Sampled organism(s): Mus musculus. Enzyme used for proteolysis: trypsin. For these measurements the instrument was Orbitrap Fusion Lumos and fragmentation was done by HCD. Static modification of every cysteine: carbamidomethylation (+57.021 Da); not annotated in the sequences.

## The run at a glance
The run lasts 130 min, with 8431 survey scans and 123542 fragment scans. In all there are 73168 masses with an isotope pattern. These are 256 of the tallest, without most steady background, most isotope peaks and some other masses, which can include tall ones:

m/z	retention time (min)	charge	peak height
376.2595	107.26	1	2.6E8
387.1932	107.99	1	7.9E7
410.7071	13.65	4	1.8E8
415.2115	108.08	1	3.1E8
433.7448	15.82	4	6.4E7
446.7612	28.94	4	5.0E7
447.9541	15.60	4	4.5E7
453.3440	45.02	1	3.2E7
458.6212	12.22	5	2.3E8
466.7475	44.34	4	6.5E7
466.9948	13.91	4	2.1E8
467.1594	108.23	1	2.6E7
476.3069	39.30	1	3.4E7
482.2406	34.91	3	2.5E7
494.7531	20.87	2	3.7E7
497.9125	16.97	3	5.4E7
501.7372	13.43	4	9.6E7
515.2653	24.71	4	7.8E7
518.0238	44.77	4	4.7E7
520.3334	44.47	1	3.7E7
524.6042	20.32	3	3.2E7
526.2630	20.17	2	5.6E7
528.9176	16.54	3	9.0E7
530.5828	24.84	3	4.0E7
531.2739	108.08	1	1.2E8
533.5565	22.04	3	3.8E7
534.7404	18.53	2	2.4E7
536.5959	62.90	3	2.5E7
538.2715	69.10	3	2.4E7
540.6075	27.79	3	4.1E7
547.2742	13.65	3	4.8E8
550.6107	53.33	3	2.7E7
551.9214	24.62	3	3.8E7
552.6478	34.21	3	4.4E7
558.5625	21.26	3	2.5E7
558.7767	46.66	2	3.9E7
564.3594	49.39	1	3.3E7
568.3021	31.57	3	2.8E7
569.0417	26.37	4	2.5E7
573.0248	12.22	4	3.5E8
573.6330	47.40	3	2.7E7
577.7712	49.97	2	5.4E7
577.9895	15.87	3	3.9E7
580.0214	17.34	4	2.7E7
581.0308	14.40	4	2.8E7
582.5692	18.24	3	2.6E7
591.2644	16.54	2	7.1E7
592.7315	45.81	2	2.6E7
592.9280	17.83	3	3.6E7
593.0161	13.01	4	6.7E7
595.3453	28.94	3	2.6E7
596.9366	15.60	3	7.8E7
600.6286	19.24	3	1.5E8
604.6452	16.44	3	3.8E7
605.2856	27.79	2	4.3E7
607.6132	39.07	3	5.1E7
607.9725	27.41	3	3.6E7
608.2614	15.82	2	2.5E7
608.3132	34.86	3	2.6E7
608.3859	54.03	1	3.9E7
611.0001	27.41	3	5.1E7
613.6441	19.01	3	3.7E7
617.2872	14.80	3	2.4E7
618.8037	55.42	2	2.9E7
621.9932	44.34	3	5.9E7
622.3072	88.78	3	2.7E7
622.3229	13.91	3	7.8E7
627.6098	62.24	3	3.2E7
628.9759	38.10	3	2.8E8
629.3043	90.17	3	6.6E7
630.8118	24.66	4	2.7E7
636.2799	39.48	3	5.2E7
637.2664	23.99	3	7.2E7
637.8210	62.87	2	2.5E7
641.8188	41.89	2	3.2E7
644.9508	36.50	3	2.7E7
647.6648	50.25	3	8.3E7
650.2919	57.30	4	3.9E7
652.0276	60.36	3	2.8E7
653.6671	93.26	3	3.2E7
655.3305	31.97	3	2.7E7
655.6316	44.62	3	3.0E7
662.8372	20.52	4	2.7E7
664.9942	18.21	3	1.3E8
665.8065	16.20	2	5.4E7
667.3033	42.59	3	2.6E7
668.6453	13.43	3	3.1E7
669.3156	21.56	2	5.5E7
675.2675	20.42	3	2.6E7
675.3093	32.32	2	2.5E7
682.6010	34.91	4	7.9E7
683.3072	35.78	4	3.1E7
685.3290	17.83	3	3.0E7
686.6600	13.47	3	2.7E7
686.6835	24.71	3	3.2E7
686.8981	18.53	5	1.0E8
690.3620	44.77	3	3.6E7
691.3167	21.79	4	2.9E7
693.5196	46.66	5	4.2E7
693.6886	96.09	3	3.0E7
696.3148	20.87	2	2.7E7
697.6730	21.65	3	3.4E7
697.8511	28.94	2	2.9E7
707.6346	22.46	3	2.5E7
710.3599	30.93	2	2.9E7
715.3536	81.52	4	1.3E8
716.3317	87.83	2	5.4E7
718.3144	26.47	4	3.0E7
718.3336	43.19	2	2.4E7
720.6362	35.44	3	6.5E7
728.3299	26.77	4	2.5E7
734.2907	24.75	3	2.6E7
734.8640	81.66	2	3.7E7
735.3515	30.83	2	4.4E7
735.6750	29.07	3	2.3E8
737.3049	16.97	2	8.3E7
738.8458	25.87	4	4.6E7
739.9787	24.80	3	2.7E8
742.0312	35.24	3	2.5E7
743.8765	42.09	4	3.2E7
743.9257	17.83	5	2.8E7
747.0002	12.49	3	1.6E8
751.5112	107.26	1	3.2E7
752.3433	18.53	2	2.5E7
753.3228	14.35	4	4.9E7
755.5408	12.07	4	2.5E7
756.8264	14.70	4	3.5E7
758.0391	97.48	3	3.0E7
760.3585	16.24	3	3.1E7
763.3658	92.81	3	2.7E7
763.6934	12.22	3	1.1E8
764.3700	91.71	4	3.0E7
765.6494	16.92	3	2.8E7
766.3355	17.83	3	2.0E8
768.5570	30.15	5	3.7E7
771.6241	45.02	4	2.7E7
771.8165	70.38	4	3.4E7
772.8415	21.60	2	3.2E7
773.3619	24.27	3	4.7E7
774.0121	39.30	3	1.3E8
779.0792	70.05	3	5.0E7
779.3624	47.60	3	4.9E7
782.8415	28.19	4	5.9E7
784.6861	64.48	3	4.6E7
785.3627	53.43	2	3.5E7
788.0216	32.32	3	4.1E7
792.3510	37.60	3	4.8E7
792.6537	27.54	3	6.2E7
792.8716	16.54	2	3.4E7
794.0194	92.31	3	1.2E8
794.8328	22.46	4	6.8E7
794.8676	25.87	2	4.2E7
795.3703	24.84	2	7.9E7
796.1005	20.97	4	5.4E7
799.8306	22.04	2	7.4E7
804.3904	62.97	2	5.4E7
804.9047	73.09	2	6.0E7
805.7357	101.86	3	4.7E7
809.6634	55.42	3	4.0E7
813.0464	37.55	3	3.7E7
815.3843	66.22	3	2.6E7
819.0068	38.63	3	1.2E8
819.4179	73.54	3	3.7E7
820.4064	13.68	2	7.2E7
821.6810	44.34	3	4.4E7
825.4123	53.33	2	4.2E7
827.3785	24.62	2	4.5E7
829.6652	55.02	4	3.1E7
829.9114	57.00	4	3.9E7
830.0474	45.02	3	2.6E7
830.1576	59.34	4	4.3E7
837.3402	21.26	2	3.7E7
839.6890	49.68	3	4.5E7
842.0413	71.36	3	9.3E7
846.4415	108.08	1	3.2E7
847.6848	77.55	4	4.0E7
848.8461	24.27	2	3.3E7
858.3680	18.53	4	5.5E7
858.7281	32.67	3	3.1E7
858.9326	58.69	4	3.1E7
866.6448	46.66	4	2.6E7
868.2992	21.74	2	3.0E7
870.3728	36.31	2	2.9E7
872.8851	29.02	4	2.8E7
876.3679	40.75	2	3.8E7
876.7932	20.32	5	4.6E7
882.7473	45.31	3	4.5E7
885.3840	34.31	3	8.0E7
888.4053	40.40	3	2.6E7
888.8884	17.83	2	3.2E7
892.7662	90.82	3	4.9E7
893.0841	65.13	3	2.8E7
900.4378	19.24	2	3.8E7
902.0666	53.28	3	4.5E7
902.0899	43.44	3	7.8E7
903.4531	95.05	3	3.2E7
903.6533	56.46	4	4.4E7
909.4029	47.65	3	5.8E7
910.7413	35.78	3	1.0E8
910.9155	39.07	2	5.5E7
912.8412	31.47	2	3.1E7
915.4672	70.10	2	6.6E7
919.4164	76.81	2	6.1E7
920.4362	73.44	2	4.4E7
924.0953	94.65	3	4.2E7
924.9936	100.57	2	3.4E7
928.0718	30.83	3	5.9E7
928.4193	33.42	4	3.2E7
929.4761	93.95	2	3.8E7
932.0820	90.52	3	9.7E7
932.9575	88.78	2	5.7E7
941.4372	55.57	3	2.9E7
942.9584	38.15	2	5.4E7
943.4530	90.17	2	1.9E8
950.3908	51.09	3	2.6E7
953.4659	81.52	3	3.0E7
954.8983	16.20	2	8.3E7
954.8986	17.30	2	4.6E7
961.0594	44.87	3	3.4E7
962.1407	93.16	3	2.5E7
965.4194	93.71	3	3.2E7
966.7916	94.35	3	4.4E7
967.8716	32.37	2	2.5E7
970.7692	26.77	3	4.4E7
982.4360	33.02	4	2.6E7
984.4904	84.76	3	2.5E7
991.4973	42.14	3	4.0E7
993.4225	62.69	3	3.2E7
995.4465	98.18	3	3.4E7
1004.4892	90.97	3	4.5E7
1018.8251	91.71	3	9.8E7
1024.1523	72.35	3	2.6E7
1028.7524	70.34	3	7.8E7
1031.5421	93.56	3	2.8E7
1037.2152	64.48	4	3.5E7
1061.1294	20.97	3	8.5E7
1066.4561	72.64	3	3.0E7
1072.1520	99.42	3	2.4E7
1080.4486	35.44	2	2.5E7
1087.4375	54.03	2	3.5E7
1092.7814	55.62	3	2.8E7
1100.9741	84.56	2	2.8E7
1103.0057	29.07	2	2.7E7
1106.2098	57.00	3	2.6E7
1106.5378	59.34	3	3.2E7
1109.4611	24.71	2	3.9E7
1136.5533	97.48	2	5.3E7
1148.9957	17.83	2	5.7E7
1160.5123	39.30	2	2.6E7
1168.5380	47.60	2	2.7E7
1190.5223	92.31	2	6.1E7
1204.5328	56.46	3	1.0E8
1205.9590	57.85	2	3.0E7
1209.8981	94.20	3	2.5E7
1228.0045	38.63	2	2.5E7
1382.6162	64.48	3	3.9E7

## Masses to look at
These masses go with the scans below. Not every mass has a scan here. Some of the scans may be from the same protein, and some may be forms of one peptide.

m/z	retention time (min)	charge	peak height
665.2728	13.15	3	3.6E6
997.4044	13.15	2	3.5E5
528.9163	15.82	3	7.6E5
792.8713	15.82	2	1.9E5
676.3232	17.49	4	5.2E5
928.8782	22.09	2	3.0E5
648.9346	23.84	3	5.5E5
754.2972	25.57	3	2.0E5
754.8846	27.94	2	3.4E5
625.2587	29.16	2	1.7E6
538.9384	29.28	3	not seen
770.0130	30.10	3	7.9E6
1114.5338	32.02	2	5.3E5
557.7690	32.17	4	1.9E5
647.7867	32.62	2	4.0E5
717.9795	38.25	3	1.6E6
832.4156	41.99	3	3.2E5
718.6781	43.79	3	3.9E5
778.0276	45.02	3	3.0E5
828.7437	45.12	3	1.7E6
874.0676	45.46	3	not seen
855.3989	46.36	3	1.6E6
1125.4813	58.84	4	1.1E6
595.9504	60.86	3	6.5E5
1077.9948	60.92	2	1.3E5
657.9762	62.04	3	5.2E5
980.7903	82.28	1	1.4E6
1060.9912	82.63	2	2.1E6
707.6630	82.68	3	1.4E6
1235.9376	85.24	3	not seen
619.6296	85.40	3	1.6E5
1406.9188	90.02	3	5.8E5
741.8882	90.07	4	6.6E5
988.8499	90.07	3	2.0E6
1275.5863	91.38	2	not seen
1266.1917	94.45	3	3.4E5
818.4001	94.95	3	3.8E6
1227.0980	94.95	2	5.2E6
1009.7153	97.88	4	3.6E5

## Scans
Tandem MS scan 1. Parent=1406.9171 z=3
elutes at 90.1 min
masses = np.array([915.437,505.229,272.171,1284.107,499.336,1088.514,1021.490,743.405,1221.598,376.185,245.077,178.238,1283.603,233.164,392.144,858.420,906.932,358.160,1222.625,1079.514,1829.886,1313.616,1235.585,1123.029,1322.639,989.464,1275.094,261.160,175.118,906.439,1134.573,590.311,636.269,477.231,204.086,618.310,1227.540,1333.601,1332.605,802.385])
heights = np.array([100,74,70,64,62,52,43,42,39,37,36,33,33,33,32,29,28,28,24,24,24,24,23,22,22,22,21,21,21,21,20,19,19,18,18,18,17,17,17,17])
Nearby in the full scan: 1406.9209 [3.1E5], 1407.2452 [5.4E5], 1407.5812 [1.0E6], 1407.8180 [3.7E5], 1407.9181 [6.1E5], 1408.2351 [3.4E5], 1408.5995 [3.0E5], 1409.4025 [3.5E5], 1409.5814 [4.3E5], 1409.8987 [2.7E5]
Sequence: IFDEIMGCFCDS[Phospho]PPQS[Phospho]PTFPESGHTSLYDEDKVPR (80%) / IFDEIMGCFCDS[Phospho]PPQSPT[Phospho]FPESGHTSLYDEDKVPR (10%)
Same sequence; the site is what is uncertain.
Protein: Acetyl-CoA carboxylase 1 (Acaca, Q5SWU9)
Annotated peaks (best match): y1 at 175.118, y2 at 272.171, y4 at 499.336, y6 at 743.405, y7 at 858.420, y8 at 1021.490, y9 at 1134.573, y10 at 1221.598, y11 at 1322.639, y14++ at 802.385, y16 at 1829.886, y16++ at 915.437, y23++ at 1332.605, b2 at 261.160, b3 at 376.185, b4 at 505.229, b5 at 618.310, y16-H2O++ at 906.439, y16-NH3++ at 906.932, y19-NH3++ at 1079.514, y23-H3PO4++ at 1283.603, a2 at 233.164, a4 at 477.231, int. DE at 245.077, int. DEI at 358.160, int. FDE at 392.144, y23-H3PO4++ iso1 at 1284.107

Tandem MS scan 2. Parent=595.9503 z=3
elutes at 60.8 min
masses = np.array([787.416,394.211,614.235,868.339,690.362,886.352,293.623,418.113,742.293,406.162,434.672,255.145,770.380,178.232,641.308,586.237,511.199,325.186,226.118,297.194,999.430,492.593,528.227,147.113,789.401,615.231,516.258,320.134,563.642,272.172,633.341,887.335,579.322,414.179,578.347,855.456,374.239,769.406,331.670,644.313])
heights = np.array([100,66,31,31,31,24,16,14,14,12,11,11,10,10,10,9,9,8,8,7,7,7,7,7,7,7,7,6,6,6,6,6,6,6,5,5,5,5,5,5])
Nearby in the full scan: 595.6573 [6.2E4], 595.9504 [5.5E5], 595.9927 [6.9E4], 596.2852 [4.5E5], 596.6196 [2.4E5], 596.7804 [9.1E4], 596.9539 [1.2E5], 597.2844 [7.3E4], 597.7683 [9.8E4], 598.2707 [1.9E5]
Sequence: [Acetyl]-AHS[Phospho]PVQSGLPGMQNLK (99%)
Protein: Serine/threonine-protein kinase 24 (Stk24, Q99KH8)
Annotated peaks: y1 at 147.113, y3 at 374.239, y5 at 633.341, y6 at 690.362, y7 at 787.416, y7++ at 394.211, b3 at 418.113, b5 at 614.235, b6 at 742.293, b8 at 886.352, b9 at 999.430, y7-NH3 at 770.380, b3-H3PO4 at 320.134, b5-H3PO4 at 516.258, b6-H3PO4 at 644.313, b7-H2O++ at 406.162, b8-H2O at 868.339, b8-H2O++ at 434.672, a5 at 586.237, int. PVQ at 325.186, int. PGMQ at 414.179, int. PGMQN at 528.227, int. PGMQNL at 641.308

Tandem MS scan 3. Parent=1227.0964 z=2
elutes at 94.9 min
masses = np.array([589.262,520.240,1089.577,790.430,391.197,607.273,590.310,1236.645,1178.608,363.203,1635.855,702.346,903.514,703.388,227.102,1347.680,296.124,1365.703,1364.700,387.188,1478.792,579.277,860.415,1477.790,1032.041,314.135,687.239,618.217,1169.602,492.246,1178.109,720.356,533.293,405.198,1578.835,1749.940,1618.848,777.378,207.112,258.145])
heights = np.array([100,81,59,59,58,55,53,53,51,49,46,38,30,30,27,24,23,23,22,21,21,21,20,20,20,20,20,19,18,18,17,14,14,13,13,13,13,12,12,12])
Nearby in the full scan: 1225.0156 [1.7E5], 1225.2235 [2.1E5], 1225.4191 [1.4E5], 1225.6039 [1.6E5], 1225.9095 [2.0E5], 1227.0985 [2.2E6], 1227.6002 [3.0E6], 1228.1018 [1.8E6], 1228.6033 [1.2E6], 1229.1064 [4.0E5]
Sequence: [Gln->pyro-Glu]-QLS[Phospho]PESLGTLQFGELSLGKEEK (95%)
Protein: Microtubule-associated protein 1A (Map1a, Q9QYR6)
Annotated peaks: y3 at 405.198, y4 at 533.293, y5 at 590.310, y7 at 790.430, y8 at 903.514, y10 at 1089.577, y11 at 1236.645, y12 at 1364.700, y13 at 1477.790, y14 at 1578.835, y15 at 1635.855, b5 at 618.217, y2-H2O at 258.145, y3-H2O at 387.188, y12-NH3 at 1347.680, b2-H2O at 207.112, b4-H3PO4 at 391.197, b5-H3PO4 at 520.240, b6-H3PO4 at 607.273, b6-H2O at 687.239, b7-H3PO4 at 720.356, b8-H3PO4 at 777.378, p-H3PO4++ at 1178.109, int. PE at 227.102, int. PES-H2O at 296.124, int. PES at 314.135, y12 iso1 at 1365.703, y13 iso1 at 1478.792

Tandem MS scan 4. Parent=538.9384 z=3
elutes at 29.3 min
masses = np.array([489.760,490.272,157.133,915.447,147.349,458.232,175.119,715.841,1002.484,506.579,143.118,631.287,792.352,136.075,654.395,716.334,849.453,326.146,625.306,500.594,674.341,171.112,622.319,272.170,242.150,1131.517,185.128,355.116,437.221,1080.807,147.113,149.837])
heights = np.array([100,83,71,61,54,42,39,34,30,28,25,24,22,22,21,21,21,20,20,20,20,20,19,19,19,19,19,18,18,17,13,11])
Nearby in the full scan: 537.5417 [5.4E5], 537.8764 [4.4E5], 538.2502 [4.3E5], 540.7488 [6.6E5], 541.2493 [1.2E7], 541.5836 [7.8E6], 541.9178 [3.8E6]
Sequence: ALGLEESPEEEGKAR (90%)
Protein: Microtubule-associated protein 1A (Map1a, Q9QYR6)
Annotated peaks: y1 at 175.119, y8 at 915.447, y8++ at 458.232, y9 at 1002.484, y10 at 1131.517, y13++ at 715.841, b2 at 185.128, b3 at 242.150, a2 at 157.133

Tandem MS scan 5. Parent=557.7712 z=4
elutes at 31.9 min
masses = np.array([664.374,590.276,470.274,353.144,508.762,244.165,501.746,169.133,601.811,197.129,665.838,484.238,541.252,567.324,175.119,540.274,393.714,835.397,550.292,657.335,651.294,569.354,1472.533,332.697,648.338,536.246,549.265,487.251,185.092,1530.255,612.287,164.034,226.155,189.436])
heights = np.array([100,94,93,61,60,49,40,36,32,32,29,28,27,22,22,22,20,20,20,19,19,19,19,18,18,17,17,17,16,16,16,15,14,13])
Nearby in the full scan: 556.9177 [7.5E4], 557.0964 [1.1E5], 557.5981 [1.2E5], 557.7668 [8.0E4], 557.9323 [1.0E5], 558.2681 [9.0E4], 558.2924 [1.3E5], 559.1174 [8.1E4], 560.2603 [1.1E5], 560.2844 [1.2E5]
Sequence: VPSAPGQESPVPDTKST[Phospho]PPTR (65%) / VPSAPGQESPVPDTKS[Phospho]TPPTR (10%)
Same sequence; the site is what is uncertain.
Protein: Microtubule-associated protein 1A (Map1a, Q9QYR6), if the peptide is right
Annotated peaks (best match): y1 at 175.119, y4 at 470.274, y5 at 651.294, y8++ at 484.238, y10++ at 590.276, b2 at 197.129, b9-H2O at 835.397, a2 at 169.133

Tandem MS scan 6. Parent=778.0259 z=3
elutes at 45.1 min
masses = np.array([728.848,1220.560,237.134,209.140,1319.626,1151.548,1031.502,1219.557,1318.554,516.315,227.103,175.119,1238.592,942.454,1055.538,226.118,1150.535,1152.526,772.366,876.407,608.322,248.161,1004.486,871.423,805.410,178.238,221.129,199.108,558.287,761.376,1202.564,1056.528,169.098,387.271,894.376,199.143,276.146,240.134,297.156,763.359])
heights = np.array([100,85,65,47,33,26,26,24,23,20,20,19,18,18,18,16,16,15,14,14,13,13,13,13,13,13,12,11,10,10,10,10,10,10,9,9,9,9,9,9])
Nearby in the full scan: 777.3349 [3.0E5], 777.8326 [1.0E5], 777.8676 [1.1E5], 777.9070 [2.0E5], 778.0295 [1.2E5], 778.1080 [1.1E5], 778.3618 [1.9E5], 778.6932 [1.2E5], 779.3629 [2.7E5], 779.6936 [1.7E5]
Sequence: TFTGEHVVALM[Oxidation]PEAGS[Phospho]PQHAR via the M+1 peak (90%)
Protein: Ganglioside-induced differentiation-associated protein 1-like 1 (Gdap1l1, Q8VE33)
Annotated peaks: y1 at 175.119, y5 at 608.322, b7 at 772.366, b8 at 871.423, b9 at 942.454, b10 at 1055.538, b11 at 1202.564, y8-H3PO4 at 805.410, y10-H3PO4 at 1031.502, a2 at 221.129

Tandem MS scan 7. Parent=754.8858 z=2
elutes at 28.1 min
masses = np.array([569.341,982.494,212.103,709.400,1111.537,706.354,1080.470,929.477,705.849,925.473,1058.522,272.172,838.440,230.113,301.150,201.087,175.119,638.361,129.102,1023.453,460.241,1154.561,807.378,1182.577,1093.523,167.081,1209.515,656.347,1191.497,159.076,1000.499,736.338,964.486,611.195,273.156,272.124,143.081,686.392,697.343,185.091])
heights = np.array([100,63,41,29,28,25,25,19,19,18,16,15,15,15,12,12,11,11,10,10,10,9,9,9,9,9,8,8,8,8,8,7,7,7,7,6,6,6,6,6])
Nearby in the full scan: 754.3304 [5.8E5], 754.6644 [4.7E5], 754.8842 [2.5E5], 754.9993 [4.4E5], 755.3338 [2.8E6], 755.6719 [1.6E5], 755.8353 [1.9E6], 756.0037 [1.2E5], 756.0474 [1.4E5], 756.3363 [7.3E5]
Sequence: VPSAPGQESPVPDTK (60%) / AALEDRYRDFPR (15%)
Different peptides fit this precursor.
Protein: Microtubule-associated protein 1A (Map1a, Q9QYR6), if the peptide is right
Annotated peaks (best match): y4 at 460.241, y9 at 1000.499, y11 at 1154.561, y1-H2O at 129.102, y6-H2O at 638.361, y9-H2O at 982.494

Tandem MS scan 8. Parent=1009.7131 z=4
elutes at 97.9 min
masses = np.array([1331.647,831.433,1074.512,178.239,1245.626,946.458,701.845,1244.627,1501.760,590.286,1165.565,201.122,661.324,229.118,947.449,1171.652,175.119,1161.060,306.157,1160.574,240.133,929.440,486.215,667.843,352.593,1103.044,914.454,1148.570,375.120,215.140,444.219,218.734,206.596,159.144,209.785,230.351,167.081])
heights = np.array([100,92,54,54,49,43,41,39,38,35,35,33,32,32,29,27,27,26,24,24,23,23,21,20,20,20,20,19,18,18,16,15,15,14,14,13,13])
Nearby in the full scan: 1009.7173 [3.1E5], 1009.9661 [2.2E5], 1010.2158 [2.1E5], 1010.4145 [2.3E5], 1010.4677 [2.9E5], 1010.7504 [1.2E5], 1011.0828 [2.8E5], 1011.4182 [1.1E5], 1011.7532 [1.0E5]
Sequence: LDLEEKEGS[Phospho]LS[Phospho]PASVSSDTLSDLGISGLQDGLAFHMR via the M+1 peak (25%) / LDLEEKEGSLS[Phospho]PAS[Phospho]VSSDTLSDLGISGLQDGLAFHMR via the M+1 peak (20%) / LDLEEKEGSLS[Phospho]PASVSSDTLS[Phospho]DLGISGLQDGLAFHMR via the M+1 peak (10%) / LDLEEKEGSLS[Phospho]PASVS[Phospho]SDTLSDLGISGLQDGLAFHMR via the M+1 peak (5%)
Same sequence; the site is what is uncertain.
Protein: Acetyl-CoA carboxylase 1 (Acaca, Q5SWU9), if the peptide is right
Annotated peaks (best match): y1 at 175.119, y2 at 306.157, y4 at 590.286, y5 at 661.324, y7 at 831.433, y8 at 946.458, y9 at 1074.512, y11 at 1244.627, y12 at 1331.647, y14 at 1501.760, y22++ at 1160.574, b2 at 229.118, b8 at 914.454, y8-NH3 at 929.440, a2 at 201.122, int. TL at 215.140, y11 iso1 at 1245.626

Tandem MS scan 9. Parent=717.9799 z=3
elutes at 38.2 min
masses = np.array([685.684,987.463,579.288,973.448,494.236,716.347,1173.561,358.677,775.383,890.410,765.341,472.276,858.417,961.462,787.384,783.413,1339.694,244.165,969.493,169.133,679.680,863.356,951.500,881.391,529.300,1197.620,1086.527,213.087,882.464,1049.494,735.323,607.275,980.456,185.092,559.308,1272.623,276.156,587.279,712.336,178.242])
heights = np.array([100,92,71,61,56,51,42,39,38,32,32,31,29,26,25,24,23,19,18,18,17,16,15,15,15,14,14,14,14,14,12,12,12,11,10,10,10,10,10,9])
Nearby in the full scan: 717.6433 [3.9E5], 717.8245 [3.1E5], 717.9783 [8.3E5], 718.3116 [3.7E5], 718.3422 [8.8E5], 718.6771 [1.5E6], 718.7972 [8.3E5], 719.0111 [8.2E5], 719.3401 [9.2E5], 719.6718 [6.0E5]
Sequence: SLGSEEINPVHT[Phospho]DNFQER (30%) / S[Phospho]LGSEEINPVHTDNFQER (20%)
Same sequence; the site is what is uncertain.
Protein: Fractalkine (Cx3cl1, O35188), if the peptide is right
Annotated peaks (best match): y4 at 579.288, b7 at 716.347

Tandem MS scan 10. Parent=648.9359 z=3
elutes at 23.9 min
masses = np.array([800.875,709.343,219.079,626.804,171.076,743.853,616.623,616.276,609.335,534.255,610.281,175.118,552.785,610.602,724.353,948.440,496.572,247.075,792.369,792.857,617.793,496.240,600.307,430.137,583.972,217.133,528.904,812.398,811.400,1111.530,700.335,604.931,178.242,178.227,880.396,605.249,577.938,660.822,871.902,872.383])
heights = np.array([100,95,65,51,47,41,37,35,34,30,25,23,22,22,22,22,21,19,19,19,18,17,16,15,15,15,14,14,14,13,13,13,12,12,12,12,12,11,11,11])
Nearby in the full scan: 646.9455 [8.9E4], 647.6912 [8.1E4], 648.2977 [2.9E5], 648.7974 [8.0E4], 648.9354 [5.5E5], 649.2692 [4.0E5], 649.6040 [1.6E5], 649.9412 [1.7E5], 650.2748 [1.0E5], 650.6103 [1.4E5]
Sequence: DMNS[Phospho]PTDRHSDSYLAR (99%)
Protein: SLIT-ROBO Rho GTPase-activating protein 1 (Srgap1, Q91Z69)
Annotated peaks: y1 at 175.118, y5 at 609.335, y6 at 724.353, y7 at 811.400, y8 at 948.440, y9++ at 552.785, y11++ at 660.822, y12++ at 709.343, y13++ at 792.857, b2 at 247.075, y12-H2O++ at 700.335, y13-H3PO4++ at 743.853, y14-H3PO4++ at 800.875, b4-H3PO4 at 430.137, a2 at 219.079, p-H3PO4+++ at 616.276, y7 iso1 at 812.398

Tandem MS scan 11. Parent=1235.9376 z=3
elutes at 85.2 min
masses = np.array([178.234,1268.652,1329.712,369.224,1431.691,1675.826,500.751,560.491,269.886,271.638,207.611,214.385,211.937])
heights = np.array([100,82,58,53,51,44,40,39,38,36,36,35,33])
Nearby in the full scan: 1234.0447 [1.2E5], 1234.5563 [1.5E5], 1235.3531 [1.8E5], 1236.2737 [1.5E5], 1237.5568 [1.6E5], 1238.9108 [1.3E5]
Sequence: S[Phospho]AEKELSSAVSPPNLHSDTPTFSYASLAGPTIPPR via the M+1 peak (25%) / SAEKELSSAVS[Phospho]PPNLHSDTPTFSYASLAGPTIPPR via the M+1 peak (20%) / SAEKELS[Phospho]SAVSPPNLHSDTPTFSYASLAGPTIPPR via the M+1 peak (5%) / SAEKELSS[Phospho]AVSPPNLHSDTPTFSYASLAGPTIPPR via the M+1 peak (5%)
Same sequence; the site is what is uncertain.
Protein: Microtubule-associated protein 1A (Map1a, Q9QYR6), if the peptide is right
Annotated peaks (best match): y3 at 369.224, y13 at 1329.712, y24++ at 1268.652

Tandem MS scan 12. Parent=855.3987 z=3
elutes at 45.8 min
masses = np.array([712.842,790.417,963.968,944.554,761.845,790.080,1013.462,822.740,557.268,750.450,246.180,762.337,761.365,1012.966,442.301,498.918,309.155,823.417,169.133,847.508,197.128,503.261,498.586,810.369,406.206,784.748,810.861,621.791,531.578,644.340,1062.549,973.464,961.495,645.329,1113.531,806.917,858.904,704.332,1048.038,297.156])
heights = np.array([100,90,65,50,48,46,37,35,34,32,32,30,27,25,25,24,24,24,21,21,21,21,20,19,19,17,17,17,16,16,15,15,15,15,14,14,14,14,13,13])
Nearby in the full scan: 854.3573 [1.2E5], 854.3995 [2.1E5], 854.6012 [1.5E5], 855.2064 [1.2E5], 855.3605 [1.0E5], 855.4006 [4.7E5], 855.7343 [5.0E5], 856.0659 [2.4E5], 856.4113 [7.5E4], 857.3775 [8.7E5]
Sequence: TGIRTDS[Phospho]REDEIS[Phospho]PPPPNPVVK (65%) / T[Phospho]GIRTDSREDEIS[Phospho]PPPPNPVVK (15%) / TGIRT[Phospho]DSREDEIS[Phospho]PPPPNPVVK (10%)
Same sequence; the site is what is uncertain.
Protein: cAMP-dependent protein kinase type I-alpha regulatory subunit (Prkar1a, Q9DBC7)
Annotated peaks (best match): y2 at 246.180, y4 at 442.301, y7 at 750.450, y8 at 847.508, y9 at 944.554, b6 at 644.340, b10-H3PO4 at 1113.531, b10-H3PO4++ at 557.268, b11-H3PO4++ at 621.791, b14-H3PO4++ at 810.369, b18-H3PO4++ at 1012.966, p-H3PO4+++ at 822.740, int. PPN at 309.155, int. PPPN at 406.206, int. PPPPN at 503.261, b18-H3PO4++ iso1 at 1013.462

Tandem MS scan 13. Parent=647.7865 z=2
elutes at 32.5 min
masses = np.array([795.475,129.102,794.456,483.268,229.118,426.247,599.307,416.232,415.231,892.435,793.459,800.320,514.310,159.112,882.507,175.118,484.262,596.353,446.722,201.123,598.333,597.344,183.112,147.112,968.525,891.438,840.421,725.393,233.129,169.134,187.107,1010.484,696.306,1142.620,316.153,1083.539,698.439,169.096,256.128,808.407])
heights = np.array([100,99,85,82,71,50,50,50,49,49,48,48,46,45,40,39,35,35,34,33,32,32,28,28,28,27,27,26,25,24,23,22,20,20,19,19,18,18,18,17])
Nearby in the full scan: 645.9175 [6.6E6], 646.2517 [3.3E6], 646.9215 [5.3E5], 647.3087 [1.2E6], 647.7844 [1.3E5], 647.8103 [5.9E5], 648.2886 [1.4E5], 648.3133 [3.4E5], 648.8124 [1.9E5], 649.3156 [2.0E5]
Sequence: SVS[Phospho]TDELGPPGR (85%) / SVST[Phospho]DELGPPGR (10%)
Same sequence; the site is what is uncertain.
Protein: Phospholipid phosphatase-related protein type 3 (Plppr3, Q7TPB0)
Annotated peaks (best match): y1 at 175.118, y4 at 426.247, y5 at 483.268, y6 at 596.353, y7 at 725.393, y8 at 840.421, b2 at 187.107, y10-H3PO4 at 1010.484, b2-H2O at 169.096, b3-H3PO4 at 256.128, a2 at 159.112

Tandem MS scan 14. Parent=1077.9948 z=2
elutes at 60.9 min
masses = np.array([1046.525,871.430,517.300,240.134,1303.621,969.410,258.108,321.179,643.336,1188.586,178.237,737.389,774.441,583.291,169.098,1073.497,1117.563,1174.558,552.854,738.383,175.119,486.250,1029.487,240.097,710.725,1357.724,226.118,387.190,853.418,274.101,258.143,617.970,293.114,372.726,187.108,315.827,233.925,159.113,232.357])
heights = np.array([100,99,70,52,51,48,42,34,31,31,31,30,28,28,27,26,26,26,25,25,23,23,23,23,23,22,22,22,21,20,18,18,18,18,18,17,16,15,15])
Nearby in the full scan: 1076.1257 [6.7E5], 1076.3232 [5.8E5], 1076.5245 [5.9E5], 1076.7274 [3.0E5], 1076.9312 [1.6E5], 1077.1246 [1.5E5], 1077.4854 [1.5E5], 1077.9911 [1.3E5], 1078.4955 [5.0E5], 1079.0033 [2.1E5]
Sequence: NSSS[Phospho]PVSLDAAPPDSVNVYR (50%) / NSSSPVS[Phospho]LDAAPPDSVNVYR (20%) / NSS[Phospho]SPVSLDAAPPDSVNVYR (10%) / NS[Phospho]SSPVSLDAAPPDSVNVYR (5%)
Same sequence; the site is what is uncertain.
Protein: Ubiquitin carboxyl-terminal hydrolase 54 (Usp54, Q8BL06)
Annotated peaks (best match): y1 at 175.119, y6 at 737.389, y9 at 1046.525, y10 at 1117.563, y11 at 1188.586, y12 at 1303.621, y9-NH3 at 1029.487, int. AAP at 240.134, int. DAA at 258.108

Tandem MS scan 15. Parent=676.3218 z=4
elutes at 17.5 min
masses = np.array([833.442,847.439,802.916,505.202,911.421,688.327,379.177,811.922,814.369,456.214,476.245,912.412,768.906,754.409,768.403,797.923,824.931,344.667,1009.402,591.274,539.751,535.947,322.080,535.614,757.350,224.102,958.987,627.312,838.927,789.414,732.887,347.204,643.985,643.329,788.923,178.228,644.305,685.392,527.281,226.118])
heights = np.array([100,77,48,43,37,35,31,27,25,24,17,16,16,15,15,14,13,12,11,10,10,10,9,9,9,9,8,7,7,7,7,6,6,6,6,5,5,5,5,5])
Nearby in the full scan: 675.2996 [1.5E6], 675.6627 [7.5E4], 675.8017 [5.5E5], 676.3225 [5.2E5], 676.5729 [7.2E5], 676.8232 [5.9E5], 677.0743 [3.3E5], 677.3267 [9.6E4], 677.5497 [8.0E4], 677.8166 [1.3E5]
Sequence: KGGALREERPGAAGGGASAPGS[Phospho]PDETAR (90%)
Protein: Protocadherin-8 (Pcdh8, Q7TSK3)
Annotated peaks: y3 at 347.204, y4 at 476.245, y5 at 591.274, y6 at 688.327, y6++ at 344.667, y9 at 1009.402, y9++ at 505.202, b16++ at 732.887, b17++ at 768.403, b18++ at 811.922, b19++ at 847.439, y7-H3PO4 at 757.350, y7-H3PO4++ at 379.177, y8-H3PO4 at 814.369, y9-H3PO4 at 911.421, y9-H3PO4++ at 456.214, b3-NH3 at 226.118, b18-H2O++ at 802.916, b19-NH3++ at 838.927, b22-H3PO4++ at 958.987, int. PGS[Phospho] at 322.080, b17++ iso1 at 768.906

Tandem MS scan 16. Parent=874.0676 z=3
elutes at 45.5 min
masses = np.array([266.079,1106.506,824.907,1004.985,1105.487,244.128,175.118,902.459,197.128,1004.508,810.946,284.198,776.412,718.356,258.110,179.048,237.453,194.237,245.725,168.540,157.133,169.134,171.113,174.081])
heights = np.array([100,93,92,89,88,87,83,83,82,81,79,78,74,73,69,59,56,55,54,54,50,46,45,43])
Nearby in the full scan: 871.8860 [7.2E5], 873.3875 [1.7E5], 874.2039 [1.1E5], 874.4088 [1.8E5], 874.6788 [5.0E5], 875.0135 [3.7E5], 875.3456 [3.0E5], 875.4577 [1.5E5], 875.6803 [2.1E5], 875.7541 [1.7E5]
Sequence: no confident match

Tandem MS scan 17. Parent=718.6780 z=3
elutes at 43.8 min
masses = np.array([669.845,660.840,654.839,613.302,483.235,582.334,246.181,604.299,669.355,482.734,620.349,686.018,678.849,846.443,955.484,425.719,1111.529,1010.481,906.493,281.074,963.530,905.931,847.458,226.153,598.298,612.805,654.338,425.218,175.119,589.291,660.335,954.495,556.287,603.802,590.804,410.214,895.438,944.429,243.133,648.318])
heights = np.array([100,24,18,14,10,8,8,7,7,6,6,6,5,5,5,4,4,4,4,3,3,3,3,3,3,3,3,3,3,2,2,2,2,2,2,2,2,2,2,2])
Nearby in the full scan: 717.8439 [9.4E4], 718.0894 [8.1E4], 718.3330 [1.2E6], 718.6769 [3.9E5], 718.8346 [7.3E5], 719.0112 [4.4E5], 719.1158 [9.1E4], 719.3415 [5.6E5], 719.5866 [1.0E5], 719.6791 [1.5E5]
Sequence: S[Phospho]PSRPLPEVTDEYKNDVK (75%) / SPS[Phospho]RPLPEVTDEYKNDVK (15%)
Same sequence; the site is what is uncertain.
Protein: Lupus La protein homolog (Ssb, P32067)
Annotated peaks (best match): y2 at 246.181, y7 at 895.438, y8 at 1010.481, y9 at 1111.529, b8 at 944.429, b4-H3PO4 at 410.214, b6-H3PO4 at 620.349, b8-H3PO4 at 846.443, b16-H3PO4++ at 905.931, b17-H3PO4++ at 955.484, p-H3PO4+++ at 686.018

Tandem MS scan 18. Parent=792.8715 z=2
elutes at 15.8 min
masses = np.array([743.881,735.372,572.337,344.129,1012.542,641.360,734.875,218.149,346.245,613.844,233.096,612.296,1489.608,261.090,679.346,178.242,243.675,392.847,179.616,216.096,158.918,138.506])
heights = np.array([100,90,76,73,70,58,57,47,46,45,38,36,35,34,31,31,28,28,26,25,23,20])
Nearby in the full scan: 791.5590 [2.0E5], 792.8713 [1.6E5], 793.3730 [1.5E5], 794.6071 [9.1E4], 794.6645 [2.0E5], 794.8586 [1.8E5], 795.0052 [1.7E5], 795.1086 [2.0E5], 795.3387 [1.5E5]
Sequence: EMTLDQKS[Phospho]PEKAK (99%)
Protein: Microtubule-associated protein 1A (Map1a, Q9QYR6)
Annotated peaks: y2 at 218.149, y3 at 346.245, y5 at 572.337, y10++ at 612.296, b2 at 261.090, y6-H3PO4 at 641.360, y9-H3PO4 at 1012.542, y11-H3PO4++ at 613.844, b3-H2O at 344.129, a2 at 233.096, p-H3PO4++ at 743.881

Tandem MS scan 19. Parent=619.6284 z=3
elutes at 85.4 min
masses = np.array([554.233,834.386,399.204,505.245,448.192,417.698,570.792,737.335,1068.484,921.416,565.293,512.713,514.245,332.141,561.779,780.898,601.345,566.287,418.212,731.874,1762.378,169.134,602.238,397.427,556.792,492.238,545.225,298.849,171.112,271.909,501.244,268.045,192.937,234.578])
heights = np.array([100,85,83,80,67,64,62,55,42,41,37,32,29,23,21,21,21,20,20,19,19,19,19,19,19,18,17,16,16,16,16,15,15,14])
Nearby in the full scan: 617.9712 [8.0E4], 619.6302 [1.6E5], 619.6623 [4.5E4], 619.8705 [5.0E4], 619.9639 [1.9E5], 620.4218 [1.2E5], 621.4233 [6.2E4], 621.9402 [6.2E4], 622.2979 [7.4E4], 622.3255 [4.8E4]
Sequence: TPVS[Phospho]PVKFSPGDFWGR (85%)
Protein: Ribosomal protein S6 kinase beta-1 (Rps6kb1, Q8BSK8)
Annotated peaks: y3 at 418.212, y4 at 565.293, y6 at 737.335, y7 at 834.386, y7++ at 417.698, y8 at 921.416, y9 at 1068.484, y14-H3PO4++ at 780.898, a2 at 171.112

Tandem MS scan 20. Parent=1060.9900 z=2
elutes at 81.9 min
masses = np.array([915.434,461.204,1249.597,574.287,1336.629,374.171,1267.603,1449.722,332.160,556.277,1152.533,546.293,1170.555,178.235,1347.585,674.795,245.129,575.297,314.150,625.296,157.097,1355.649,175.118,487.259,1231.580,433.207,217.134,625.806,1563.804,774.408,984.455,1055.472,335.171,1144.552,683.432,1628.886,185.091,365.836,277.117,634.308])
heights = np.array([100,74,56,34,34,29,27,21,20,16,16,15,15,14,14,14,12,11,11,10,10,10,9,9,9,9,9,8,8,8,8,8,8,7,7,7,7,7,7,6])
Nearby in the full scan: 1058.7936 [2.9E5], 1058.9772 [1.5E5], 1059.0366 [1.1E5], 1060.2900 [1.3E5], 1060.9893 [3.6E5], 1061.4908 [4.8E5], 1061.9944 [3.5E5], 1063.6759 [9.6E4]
Sequence: SPFEIISPPAS[Phospho]PPEMTGQR (98%)
Protein: Microtubule-associated protein 1A (Map1a, Q9QYR6)
Annotated peaks: y1 at 175.118, y8 at 915.434, y12 at 1347.585, b2 at 185.091, b3 at 332.160, b4 at 461.204, b5 at 574.287, b7 at 774.408, y9-H3PO4 at 984.455, y11-H3PO4 at 1152.533, y12-H3PO4 at 1249.597, y12-H3PO4++ at 625.296, y13-H3PO4 at 1336.629, y14-H3PO4 at 1449.722, b3-H2O at 314.150, b5-H2O at 556.277, a2 at 157.097, a4 at 433.207, a5 at 546.293, int. PF-CO at 217.134, int. PF at 245.129, int. FE at 277.117, int. PFE at 374.171

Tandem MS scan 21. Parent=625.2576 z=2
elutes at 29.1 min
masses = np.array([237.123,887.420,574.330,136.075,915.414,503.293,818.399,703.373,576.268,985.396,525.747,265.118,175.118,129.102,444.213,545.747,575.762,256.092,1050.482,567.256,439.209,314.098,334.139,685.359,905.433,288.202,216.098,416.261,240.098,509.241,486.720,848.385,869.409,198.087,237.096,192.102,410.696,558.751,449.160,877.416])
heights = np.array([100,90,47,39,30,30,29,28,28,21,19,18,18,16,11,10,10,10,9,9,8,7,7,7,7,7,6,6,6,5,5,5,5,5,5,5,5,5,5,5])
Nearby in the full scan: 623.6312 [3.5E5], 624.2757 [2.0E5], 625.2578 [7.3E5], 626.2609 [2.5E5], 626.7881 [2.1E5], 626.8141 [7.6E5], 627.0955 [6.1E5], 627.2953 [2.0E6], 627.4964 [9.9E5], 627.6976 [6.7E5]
Sequence: TYS[Phospho]DEASQLR (99%)
Protein: Rab11 family-interacting protein 5 (Rab11fip5, Q8R361)
Annotated peaks: y1 at 175.118, y2 at 288.202, y3 at 416.261, y4 at 503.293, y5 at 574.330, y6 at 703.373, y7 at 818.399, y8 at 985.396, b2 at 265.118, y6-H2O at 685.359, y8-H3PO4 at 887.420, y8-H3PO4++ at 444.213, y9-H3PO4 at 1050.482, y9-H3PO4++ at 525.747, b3-H3PO4 at 334.139, a2 at 237.123, p-H3PO4++ at 576.268, int. SQ-H2O at 198.087, int. SQ at 216.098, Imm-Y at 136.075

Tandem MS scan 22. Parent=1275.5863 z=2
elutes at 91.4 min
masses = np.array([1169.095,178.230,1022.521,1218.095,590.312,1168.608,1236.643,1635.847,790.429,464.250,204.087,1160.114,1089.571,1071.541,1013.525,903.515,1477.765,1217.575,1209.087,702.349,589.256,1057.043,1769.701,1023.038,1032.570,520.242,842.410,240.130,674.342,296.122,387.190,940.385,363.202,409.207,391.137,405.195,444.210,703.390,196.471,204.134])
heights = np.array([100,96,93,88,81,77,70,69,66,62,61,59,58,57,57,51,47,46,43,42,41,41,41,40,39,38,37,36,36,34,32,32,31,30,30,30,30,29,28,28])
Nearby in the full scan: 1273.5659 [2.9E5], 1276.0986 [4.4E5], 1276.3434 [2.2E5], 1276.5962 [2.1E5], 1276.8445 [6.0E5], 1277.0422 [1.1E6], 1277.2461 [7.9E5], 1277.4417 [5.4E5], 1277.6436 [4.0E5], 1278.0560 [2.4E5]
Relative to scan 3, the neutral mass is about 96.98 Da heavier. Shared peaks include that scan's y3, y5, y7, y8, y10, y11, y13 and y15.
Sequence: QLS[Phospho]PES[Phospho]LGTLQFGELSLGKEEK (90%)
Protein: Microtubule-associated protein 1A (Map1a, Q9QYR6)
Annotated peaks: y3 at 405.195, y5 at 590.312, y6 at 703.390, y7 at 790.429, y8 at 903.515, y9 at 1032.570, y10 at 1089.571, y11 at 1236.643, y13 at 1477.765, y15 at 1635.847, y3-H2O at 387.190, y12-NH3++ at 674.342, y19-H3PO4++ at 1022.521, b3-H2O at 391.137, int. GKEE at 444.210

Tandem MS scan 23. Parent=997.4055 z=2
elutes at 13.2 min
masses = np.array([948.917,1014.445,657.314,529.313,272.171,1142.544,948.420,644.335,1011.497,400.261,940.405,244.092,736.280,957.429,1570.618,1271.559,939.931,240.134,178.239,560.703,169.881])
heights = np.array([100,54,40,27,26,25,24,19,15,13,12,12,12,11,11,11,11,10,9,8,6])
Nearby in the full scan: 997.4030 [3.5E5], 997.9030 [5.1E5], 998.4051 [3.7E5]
Sequence: SSSFSEEKGES[Phospho]DDEKPR (90%)
Protein: Apoptotic chromatin condensation inducer in the nucleus (Acin1, Q9JIX8)
Annotated peaks: y2 at 272.171, y3 at 400.261, y4 at 529.313, y5 at 644.335, y8-H3PO4 at 957.429, y9-H3PO4 at 1014.445, y10-H3PO4 at 1142.544, b3-H2O at 244.092, b7-H2O at 736.280, p-H3PO4++ at 948.420

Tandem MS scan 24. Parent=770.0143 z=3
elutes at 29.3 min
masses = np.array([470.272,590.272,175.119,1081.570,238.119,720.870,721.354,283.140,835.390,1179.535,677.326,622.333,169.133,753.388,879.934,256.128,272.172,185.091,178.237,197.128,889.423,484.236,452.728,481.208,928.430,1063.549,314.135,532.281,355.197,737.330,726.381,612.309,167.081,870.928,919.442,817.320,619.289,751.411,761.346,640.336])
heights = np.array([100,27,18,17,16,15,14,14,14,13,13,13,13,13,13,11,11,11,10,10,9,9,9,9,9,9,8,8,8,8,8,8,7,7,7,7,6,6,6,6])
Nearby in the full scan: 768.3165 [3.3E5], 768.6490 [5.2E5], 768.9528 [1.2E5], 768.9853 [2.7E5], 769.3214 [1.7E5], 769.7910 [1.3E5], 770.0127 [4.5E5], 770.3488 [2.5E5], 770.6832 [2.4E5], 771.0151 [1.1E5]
Sequence: VPSAPGQES[Phospho]PVPDTKST[Phospho]PPTR (45%) / VPSAPGQES[Phospho]PVPDTKS[Phospho]TPPTR (40%)
Same sequence; the site is what is uncertain.
Protein: Microtubule-associated protein 1A (Map1a, Q9QYR6)
Annotated peaks (best match): y1 at 175.119, y4 at 470.272, y8++ at 484.236, y10 at 1179.535, y10++ at 590.272, b2 at 197.128, b4 at 355.197, y6-H3PO4 at 640.336, y10-H3PO4 at 1081.570, y17-H3PO4++ at 928.430, b9-H3PO4 at 835.390, a2 at 169.133, int. PS-H2O at 167.081, int. PS at 185.091, int. PSA-H2O at 238.119, int. PSA at 256.128, int. PGQ at 283.140, int. PDT at 314.135

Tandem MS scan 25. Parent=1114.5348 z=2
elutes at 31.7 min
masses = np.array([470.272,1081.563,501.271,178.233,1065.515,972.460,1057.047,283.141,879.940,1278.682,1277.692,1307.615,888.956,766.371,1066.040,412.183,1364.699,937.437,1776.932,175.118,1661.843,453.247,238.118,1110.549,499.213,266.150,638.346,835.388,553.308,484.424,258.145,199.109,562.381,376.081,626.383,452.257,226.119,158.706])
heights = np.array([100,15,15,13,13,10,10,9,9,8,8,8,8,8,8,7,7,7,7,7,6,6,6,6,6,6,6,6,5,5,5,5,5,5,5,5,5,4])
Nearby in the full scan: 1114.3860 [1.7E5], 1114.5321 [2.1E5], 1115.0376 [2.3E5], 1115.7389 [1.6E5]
Sequence: VPSAPGQESPVPDTKST[Phospho]PPTR (80%)
Protein: Microtubule-associated protein 1A (Map1a, Q9QYR6), if the peptide is right
Annotated peaks: y1 at 175.118, y4 at 470.272, y17++ at 937.437, b8 at 766.371, y4-NH3 at 453.247, y5-H3PO4 at 553.308, y10-H3PO4 at 1081.563, y12-H3PO4 at 1277.692, y13-H3PO4 at 1364.699, b3-H2O at 266.150, b9-H2O at 835.388, int. PT at 199.109, int. APG at 226.119, int. PGQ at 283.141, int. PGQE at 412.183, int. PGQES at 499.213, int. PVPDTK at 638.346

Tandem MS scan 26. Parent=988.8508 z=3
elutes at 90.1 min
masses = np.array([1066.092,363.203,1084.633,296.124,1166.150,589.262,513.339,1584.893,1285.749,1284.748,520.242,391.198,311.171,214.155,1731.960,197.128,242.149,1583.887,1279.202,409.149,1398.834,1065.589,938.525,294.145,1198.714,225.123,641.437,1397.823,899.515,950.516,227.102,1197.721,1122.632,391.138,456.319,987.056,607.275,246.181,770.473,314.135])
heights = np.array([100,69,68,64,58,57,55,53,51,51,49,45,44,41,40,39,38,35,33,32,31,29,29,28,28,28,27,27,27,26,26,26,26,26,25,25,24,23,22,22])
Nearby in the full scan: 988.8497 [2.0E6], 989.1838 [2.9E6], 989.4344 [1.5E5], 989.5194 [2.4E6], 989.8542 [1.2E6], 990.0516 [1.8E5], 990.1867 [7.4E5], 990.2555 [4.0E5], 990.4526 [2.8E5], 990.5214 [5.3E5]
Sequence: QLS[Phospho]PESLGTLQFGELSLGKEEKGPLVK (95%)
Protein: Microtubule-associated protein 1A (Map1a, Q9QYR6)
Annotated peaks: y2 at 246.181, y4 at 456.319, y5 at 513.339, y6 at 641.437, y7 at 770.473, y8 at 899.515, y10 at 1084.633, y11 at 1197.721, y12 at 1284.748, y13 at 1397.823, y15 at 1583.887, y20++ at 1065.589, b2 at 242.149, b3 at 409.149, b2-NH3 at 225.123, b3-H3PO4 at 311.171, b3-H2O at 391.138, a2 at 214.155, int. PE at 227.102, int. PES-H2O at 296.124, int. PES at 314.135, y11 iso1 at 1198.714, y12 iso1 at 1285.749, y13 iso1 at 1398.834, y15 iso1 at 1584.893

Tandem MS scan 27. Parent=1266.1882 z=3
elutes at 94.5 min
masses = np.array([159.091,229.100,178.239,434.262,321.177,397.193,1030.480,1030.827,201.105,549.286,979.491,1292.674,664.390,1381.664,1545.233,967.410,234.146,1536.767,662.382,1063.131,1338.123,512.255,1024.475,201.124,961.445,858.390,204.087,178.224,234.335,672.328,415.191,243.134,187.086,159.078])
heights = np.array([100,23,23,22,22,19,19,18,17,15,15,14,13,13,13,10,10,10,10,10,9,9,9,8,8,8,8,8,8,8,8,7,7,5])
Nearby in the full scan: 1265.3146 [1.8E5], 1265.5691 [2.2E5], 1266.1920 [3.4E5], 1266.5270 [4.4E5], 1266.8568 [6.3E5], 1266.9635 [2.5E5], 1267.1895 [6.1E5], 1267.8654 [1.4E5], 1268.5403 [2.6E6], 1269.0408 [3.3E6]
Sequence: DLWPMVS[Phospho]PEDTQS[Phospho]LSFSEES[Phospho]PSKETSLDISSK (30%) / DLWPMVS[Phospho]PEDT[Phospho]QSLSFSEES[Phospho]PSKETSLDISSK (15%) / DLWPMVS[Phospho]PEDTQS[Phospho]LSFSEESPS[Phospho]KETSLDISSK (10%) / DLWPMVS[Phospho]PEDTQS[Phospho]LSFS[Phospho]EESPSKETSLDISSK (5%)
Same sequence; the site is what is uncertain.
Protein: Microtubule-associated protein 1A (Map1a, Q9QYR6), if the peptide is right
Annotated peaks (best match): y2 at 234.146, y3 at 321.177, y4 at 434.262, y5 at 549.286, y6 at 662.382, y9 at 979.491, b3 at 415.191, b4 at 512.255, y17-NH3++ at 967.410, b3-H2O at 397.193, a2 at 201.124, int. PM-CO at 201.105, int. PM at 229.100, Imm-W at 159.091

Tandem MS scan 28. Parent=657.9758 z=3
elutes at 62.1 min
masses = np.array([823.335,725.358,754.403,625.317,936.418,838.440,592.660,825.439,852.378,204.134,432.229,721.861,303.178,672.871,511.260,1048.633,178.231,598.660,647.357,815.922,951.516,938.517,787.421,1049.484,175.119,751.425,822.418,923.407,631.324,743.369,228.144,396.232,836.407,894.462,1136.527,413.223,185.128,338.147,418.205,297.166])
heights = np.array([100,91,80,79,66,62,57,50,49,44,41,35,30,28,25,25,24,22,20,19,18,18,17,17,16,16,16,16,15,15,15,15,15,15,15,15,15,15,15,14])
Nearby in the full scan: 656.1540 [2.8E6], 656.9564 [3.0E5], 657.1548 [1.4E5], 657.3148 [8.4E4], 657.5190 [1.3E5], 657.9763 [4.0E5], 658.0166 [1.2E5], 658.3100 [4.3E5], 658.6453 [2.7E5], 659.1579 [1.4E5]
Sequence: RAS[Phospho]VDVDLLAPRS[Phospho]PMGK (99%)
Protein: Phospholipid phosphatase-related protein type 3 (Plppr3, Q7TPB0)
Annotated peaks: y2 at 204.134, y4 at 432.229, y7 at 852.378, y8 at 923.407, b2 at 228.144, b7 at 823.335, b8 at 936.418, b9 at 1049.484, y7-H3PO4 at 754.403, y8-H3PO4 at 825.439, y8-H3PO4++ at 413.223, y9-H3PO4 at 938.517, b3-H3PO4 at 297.166, b4-H3PO4 at 396.232, b5-H3PO4 at 511.260, b7-H3PO4 at 725.358, b8-H3PO4 at 838.440, b9-H3PO4 at 951.516, b13-H3PO4++ at 721.861, p-H3PO4+++ at 625.317, int. LA at 185.128

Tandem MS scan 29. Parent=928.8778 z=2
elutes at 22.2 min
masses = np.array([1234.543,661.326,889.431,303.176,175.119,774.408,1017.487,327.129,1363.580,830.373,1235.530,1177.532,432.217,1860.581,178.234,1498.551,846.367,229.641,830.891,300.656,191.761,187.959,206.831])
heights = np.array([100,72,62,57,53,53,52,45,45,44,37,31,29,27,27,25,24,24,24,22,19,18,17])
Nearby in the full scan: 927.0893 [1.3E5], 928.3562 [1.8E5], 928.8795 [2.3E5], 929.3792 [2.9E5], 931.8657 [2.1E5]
Sequence: T[Phospho]PSQEGCQDLTQEQR (80%) / TPS[Phospho]QEGCQDLTQEQR (20%)
Same sequence; the site is what is uncertain.
Protein: Peroxisomal ATPase PEX1 (Pex1, Q5BL07)
Annotated peaks (best match): y1 at 175.119, y2 at 303.176, y3 at 432.217, y5 at 661.326, y6 at 774.408, y7 at 889.431, y8 at 1017.487, y9 at 1177.532, y10 at 1234.543, y11 at 1363.580

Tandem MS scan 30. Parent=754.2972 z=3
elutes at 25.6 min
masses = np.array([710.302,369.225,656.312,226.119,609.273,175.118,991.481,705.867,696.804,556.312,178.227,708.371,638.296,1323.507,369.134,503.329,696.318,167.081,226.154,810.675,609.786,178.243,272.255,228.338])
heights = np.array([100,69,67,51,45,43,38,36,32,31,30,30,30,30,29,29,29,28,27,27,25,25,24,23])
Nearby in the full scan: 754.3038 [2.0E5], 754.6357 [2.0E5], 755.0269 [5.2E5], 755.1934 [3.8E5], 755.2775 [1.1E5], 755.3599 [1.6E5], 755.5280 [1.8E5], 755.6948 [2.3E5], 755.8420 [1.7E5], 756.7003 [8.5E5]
Sequence: unidentified

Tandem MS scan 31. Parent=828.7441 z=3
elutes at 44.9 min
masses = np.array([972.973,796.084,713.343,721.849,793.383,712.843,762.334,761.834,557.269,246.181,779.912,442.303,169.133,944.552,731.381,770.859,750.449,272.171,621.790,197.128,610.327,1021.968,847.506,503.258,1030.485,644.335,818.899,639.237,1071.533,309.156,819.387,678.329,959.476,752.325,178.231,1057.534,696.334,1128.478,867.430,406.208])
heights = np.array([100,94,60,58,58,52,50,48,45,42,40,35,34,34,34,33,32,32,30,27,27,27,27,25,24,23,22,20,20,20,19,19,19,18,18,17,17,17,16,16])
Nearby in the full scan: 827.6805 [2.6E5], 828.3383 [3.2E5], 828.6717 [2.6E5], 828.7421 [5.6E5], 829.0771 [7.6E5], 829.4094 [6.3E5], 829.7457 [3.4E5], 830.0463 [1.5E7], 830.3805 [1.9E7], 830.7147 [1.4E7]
Sequence: TGIRTDS[Phospho]REDEISPPPPNPVVK (80%)
Protein: cAMP-dependent protein kinase type I-alpha regulatory subunit (Prkar1a, Q9DBC7), if the peptide is right
Annotated peaks: y2 at 246.181, y4 at 442.303, y7 at 750.449, y8 at 847.506, y9 at 944.552, b6 at 644.335, b18++ at 1021.968, b10-H3PO4++ at 557.269, b11-H3PO4++ at 621.790, b12-H3PO4++ at 678.329, b13-H3PO4++ at 721.849, b13-H2O++ at 761.834, b13-NH3++ at 762.334, b15-H3PO4++ at 818.899, b16-H3PO4++ at 867.430, b18-H3PO4++ at 972.973, p-H3PO4+++ at 796.084, int. PV-CO at 169.133, int. PV at 197.128, int. PPN at 309.156, int. PPPN at 406.208, int. PPPPN at 503.258

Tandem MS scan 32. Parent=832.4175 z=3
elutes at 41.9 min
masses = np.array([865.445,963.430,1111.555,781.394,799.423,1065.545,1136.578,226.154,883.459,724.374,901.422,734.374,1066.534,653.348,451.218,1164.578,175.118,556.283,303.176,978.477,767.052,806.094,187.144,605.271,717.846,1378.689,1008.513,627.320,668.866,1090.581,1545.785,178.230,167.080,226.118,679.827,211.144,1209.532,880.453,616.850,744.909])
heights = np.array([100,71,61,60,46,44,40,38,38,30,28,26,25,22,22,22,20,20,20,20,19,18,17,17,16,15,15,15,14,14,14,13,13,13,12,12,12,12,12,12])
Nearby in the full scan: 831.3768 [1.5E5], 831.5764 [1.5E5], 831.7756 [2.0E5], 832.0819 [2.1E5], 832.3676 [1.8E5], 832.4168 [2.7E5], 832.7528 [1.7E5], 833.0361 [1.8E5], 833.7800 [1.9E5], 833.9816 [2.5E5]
Sequence: VRRN[Deamidated]GS[Phospho]PTPAGALAGGAVGPPGGPGSR via the M+1 peak (90%)
Protein: Protein FAM117B (Fam117b, Q3U3E2)
Annotated peaks: y1 at 175.118, y7 at 627.320, y8 at 724.374, y9 at 781.394, y10 at 880.453, y12 at 1008.513, y13 at 1065.545, y14 at 1136.578, y19 at 1545.785, b13++ at 679.827, b6-H3PO4 at 653.348, b26-H3PO4++ at 1111.555, p-H3PO4+++ at 799.423, int. PAG at 226.118

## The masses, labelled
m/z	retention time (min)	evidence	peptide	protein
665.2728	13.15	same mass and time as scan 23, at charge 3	SSSFSEEKGES[Phospho]DDEKPR	Acin1
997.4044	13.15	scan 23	SSSFSEEKGES[Phospho]DDEKPR	Acin1
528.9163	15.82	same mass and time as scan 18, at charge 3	EMTLDQKS[Phospho]PEKAK	Map1a
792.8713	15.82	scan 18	EMTLDQKS[Phospho]PEKAK	Map1a
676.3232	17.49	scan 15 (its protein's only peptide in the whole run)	KGGALREERPGAAGGGASAPGS[Phospho]PDETAR	Pcdh8 (rests on one peptide)
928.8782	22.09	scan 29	T[Phospho]PSQEGCQDLTQEQR (site uncertain)	Pex1
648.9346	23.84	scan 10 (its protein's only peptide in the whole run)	DMNS[Phospho]PTDRHSDSYLAR	Srgap1 (rests on one peptide)
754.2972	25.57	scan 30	unknown	-
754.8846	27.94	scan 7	VPSAPGQESPVPDTK (uncertain)	Map1a, if the peptide is right
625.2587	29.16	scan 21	TYS[Phospho]DEASQLR	Rab11fip5
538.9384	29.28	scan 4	ALGLEESPEEEGKAR	Map1a
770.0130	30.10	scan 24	VPSAPGQES[Phospho]PVPDTKST[Phospho]PPTR (site uncertain)	Map1a
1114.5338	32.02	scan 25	VPSAPGQESPVPDTKST[Phospho]PPTR (uncertain)	Map1a, if the peptide is right
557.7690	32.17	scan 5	VPSAPGQESPVPDTKST[Phospho]PPTR (uncertain)	Map1a, if the peptide is right
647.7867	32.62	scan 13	SVS[Phospho]TDELGPPGR (site uncertain)	Plppr3
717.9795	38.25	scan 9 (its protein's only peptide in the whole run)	SLGSEEINPVHT[Phospho]DNFQER (only a guess)	Cx3cl1, if the peptide is right (rests on one peptide)
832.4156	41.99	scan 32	VRRN[Deamidated]GS[Phospho]PTPAGALAGGAVGPPGGPGSR via the M+1 peak	Fam117b
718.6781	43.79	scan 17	S[Phospho]PSRPLPEVTDEYKNDVK (site uncertain)	Ssb
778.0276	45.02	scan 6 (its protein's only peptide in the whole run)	TFTGEHVVALM[Oxidation]PEAGS[Phospho]PQHAR via the M+1 peak	Gdap1l1 (rests on one peptide)
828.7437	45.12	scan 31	TGIRTDS[Phospho]REDEISPPPPNPVVK (uncertain)	Prkar1a, if the peptide is right
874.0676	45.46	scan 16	unknown	-
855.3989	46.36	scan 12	TGIRTDS[Phospho]REDEIS[Phospho]PPPPNPVVK (site uncertain)	Prkar1a
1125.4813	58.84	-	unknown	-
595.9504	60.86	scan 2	[Acetyl]-AHS[Phospho]PVQSGLPGMQNLK	Stk24
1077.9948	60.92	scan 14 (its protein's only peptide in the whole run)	NSSS[Phospho]PVSLDAAPPDSVNVYR (site uncertain)	Usp54 (rests on one peptide)
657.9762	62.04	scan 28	RAS[Phospho]VDVDLLAPRS[Phospho]PMGK	Plppr3
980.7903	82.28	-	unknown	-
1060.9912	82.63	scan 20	SPFEIISPPAS[Phospho]PPEMTGQR	Map1a
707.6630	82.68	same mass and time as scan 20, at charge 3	SPFEIISPPAS[Phospho]PPEMTGQR	Map1a
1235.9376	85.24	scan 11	S[Phospho]AEKELSSAVSPPNLHSDTPTFSYASLAGPTIPPR via the M+1 peak (only a guess)	Map1a, if the peptide is right
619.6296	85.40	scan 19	TPVS[Phospho]PVKFSPGDFWGR	Rps6kb1
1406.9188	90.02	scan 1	IFDEIMGCFCDS[Phospho]PPQS[Phospho]PTFPESGHTSLYDEDKVPR (site uncertain)	Acaca
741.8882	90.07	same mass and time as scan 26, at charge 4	QLS[Phospho]PESLGTLQFGELSLGKEEKGPLVK	Map1a
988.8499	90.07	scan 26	QLS[Phospho]PESLGTLQFGELSLGKEEKGPLVK	Map1a
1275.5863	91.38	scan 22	QLS[Phospho]PES[Phospho]LGTLQFGELSLGKEEK	Map1a
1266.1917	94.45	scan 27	DLWPMVS[Phospho]PEDTQS[Phospho]LSFSEES[Phospho]PSKETSLDISSK (only a guess)	Map1a, if the peptide is right
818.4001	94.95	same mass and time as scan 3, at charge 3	[Gln->pyro-Glu]-QLS[Phospho]PESLGTLQFGELSLGKEEK	Map1a
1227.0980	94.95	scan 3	[Gln->pyro-Glu]-QLS[Phospho]PESLGTLQFGELSLGKEEK	Map1a
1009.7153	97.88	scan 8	LDLEEKEGS[Phospho]LS[Phospho]PASVSSDTLSDLGISGLQDGLAFHMR via the M+1 peak (only a guess)	Acaca, if the peptide is right

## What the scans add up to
- Scans 3, 4, 18, 20, 22, 24 and 26: 6 peptides of Microtubule-associated protein 1A (Map1a, Q9QYR6). These scans cover residues 1203-1229, 1573-1585, 1600-1614 and 1762-1801 of its 2776 residues. Scans 5, 7, 11, 25 and 27 may belong here too.
- Scans 13 and 28: 2 peptides of Phospholipid phosphatase-related protein type 3 (Plppr3, Q7TPB0). These scans cover residues 318-329 and 349-365 of its 716 residues.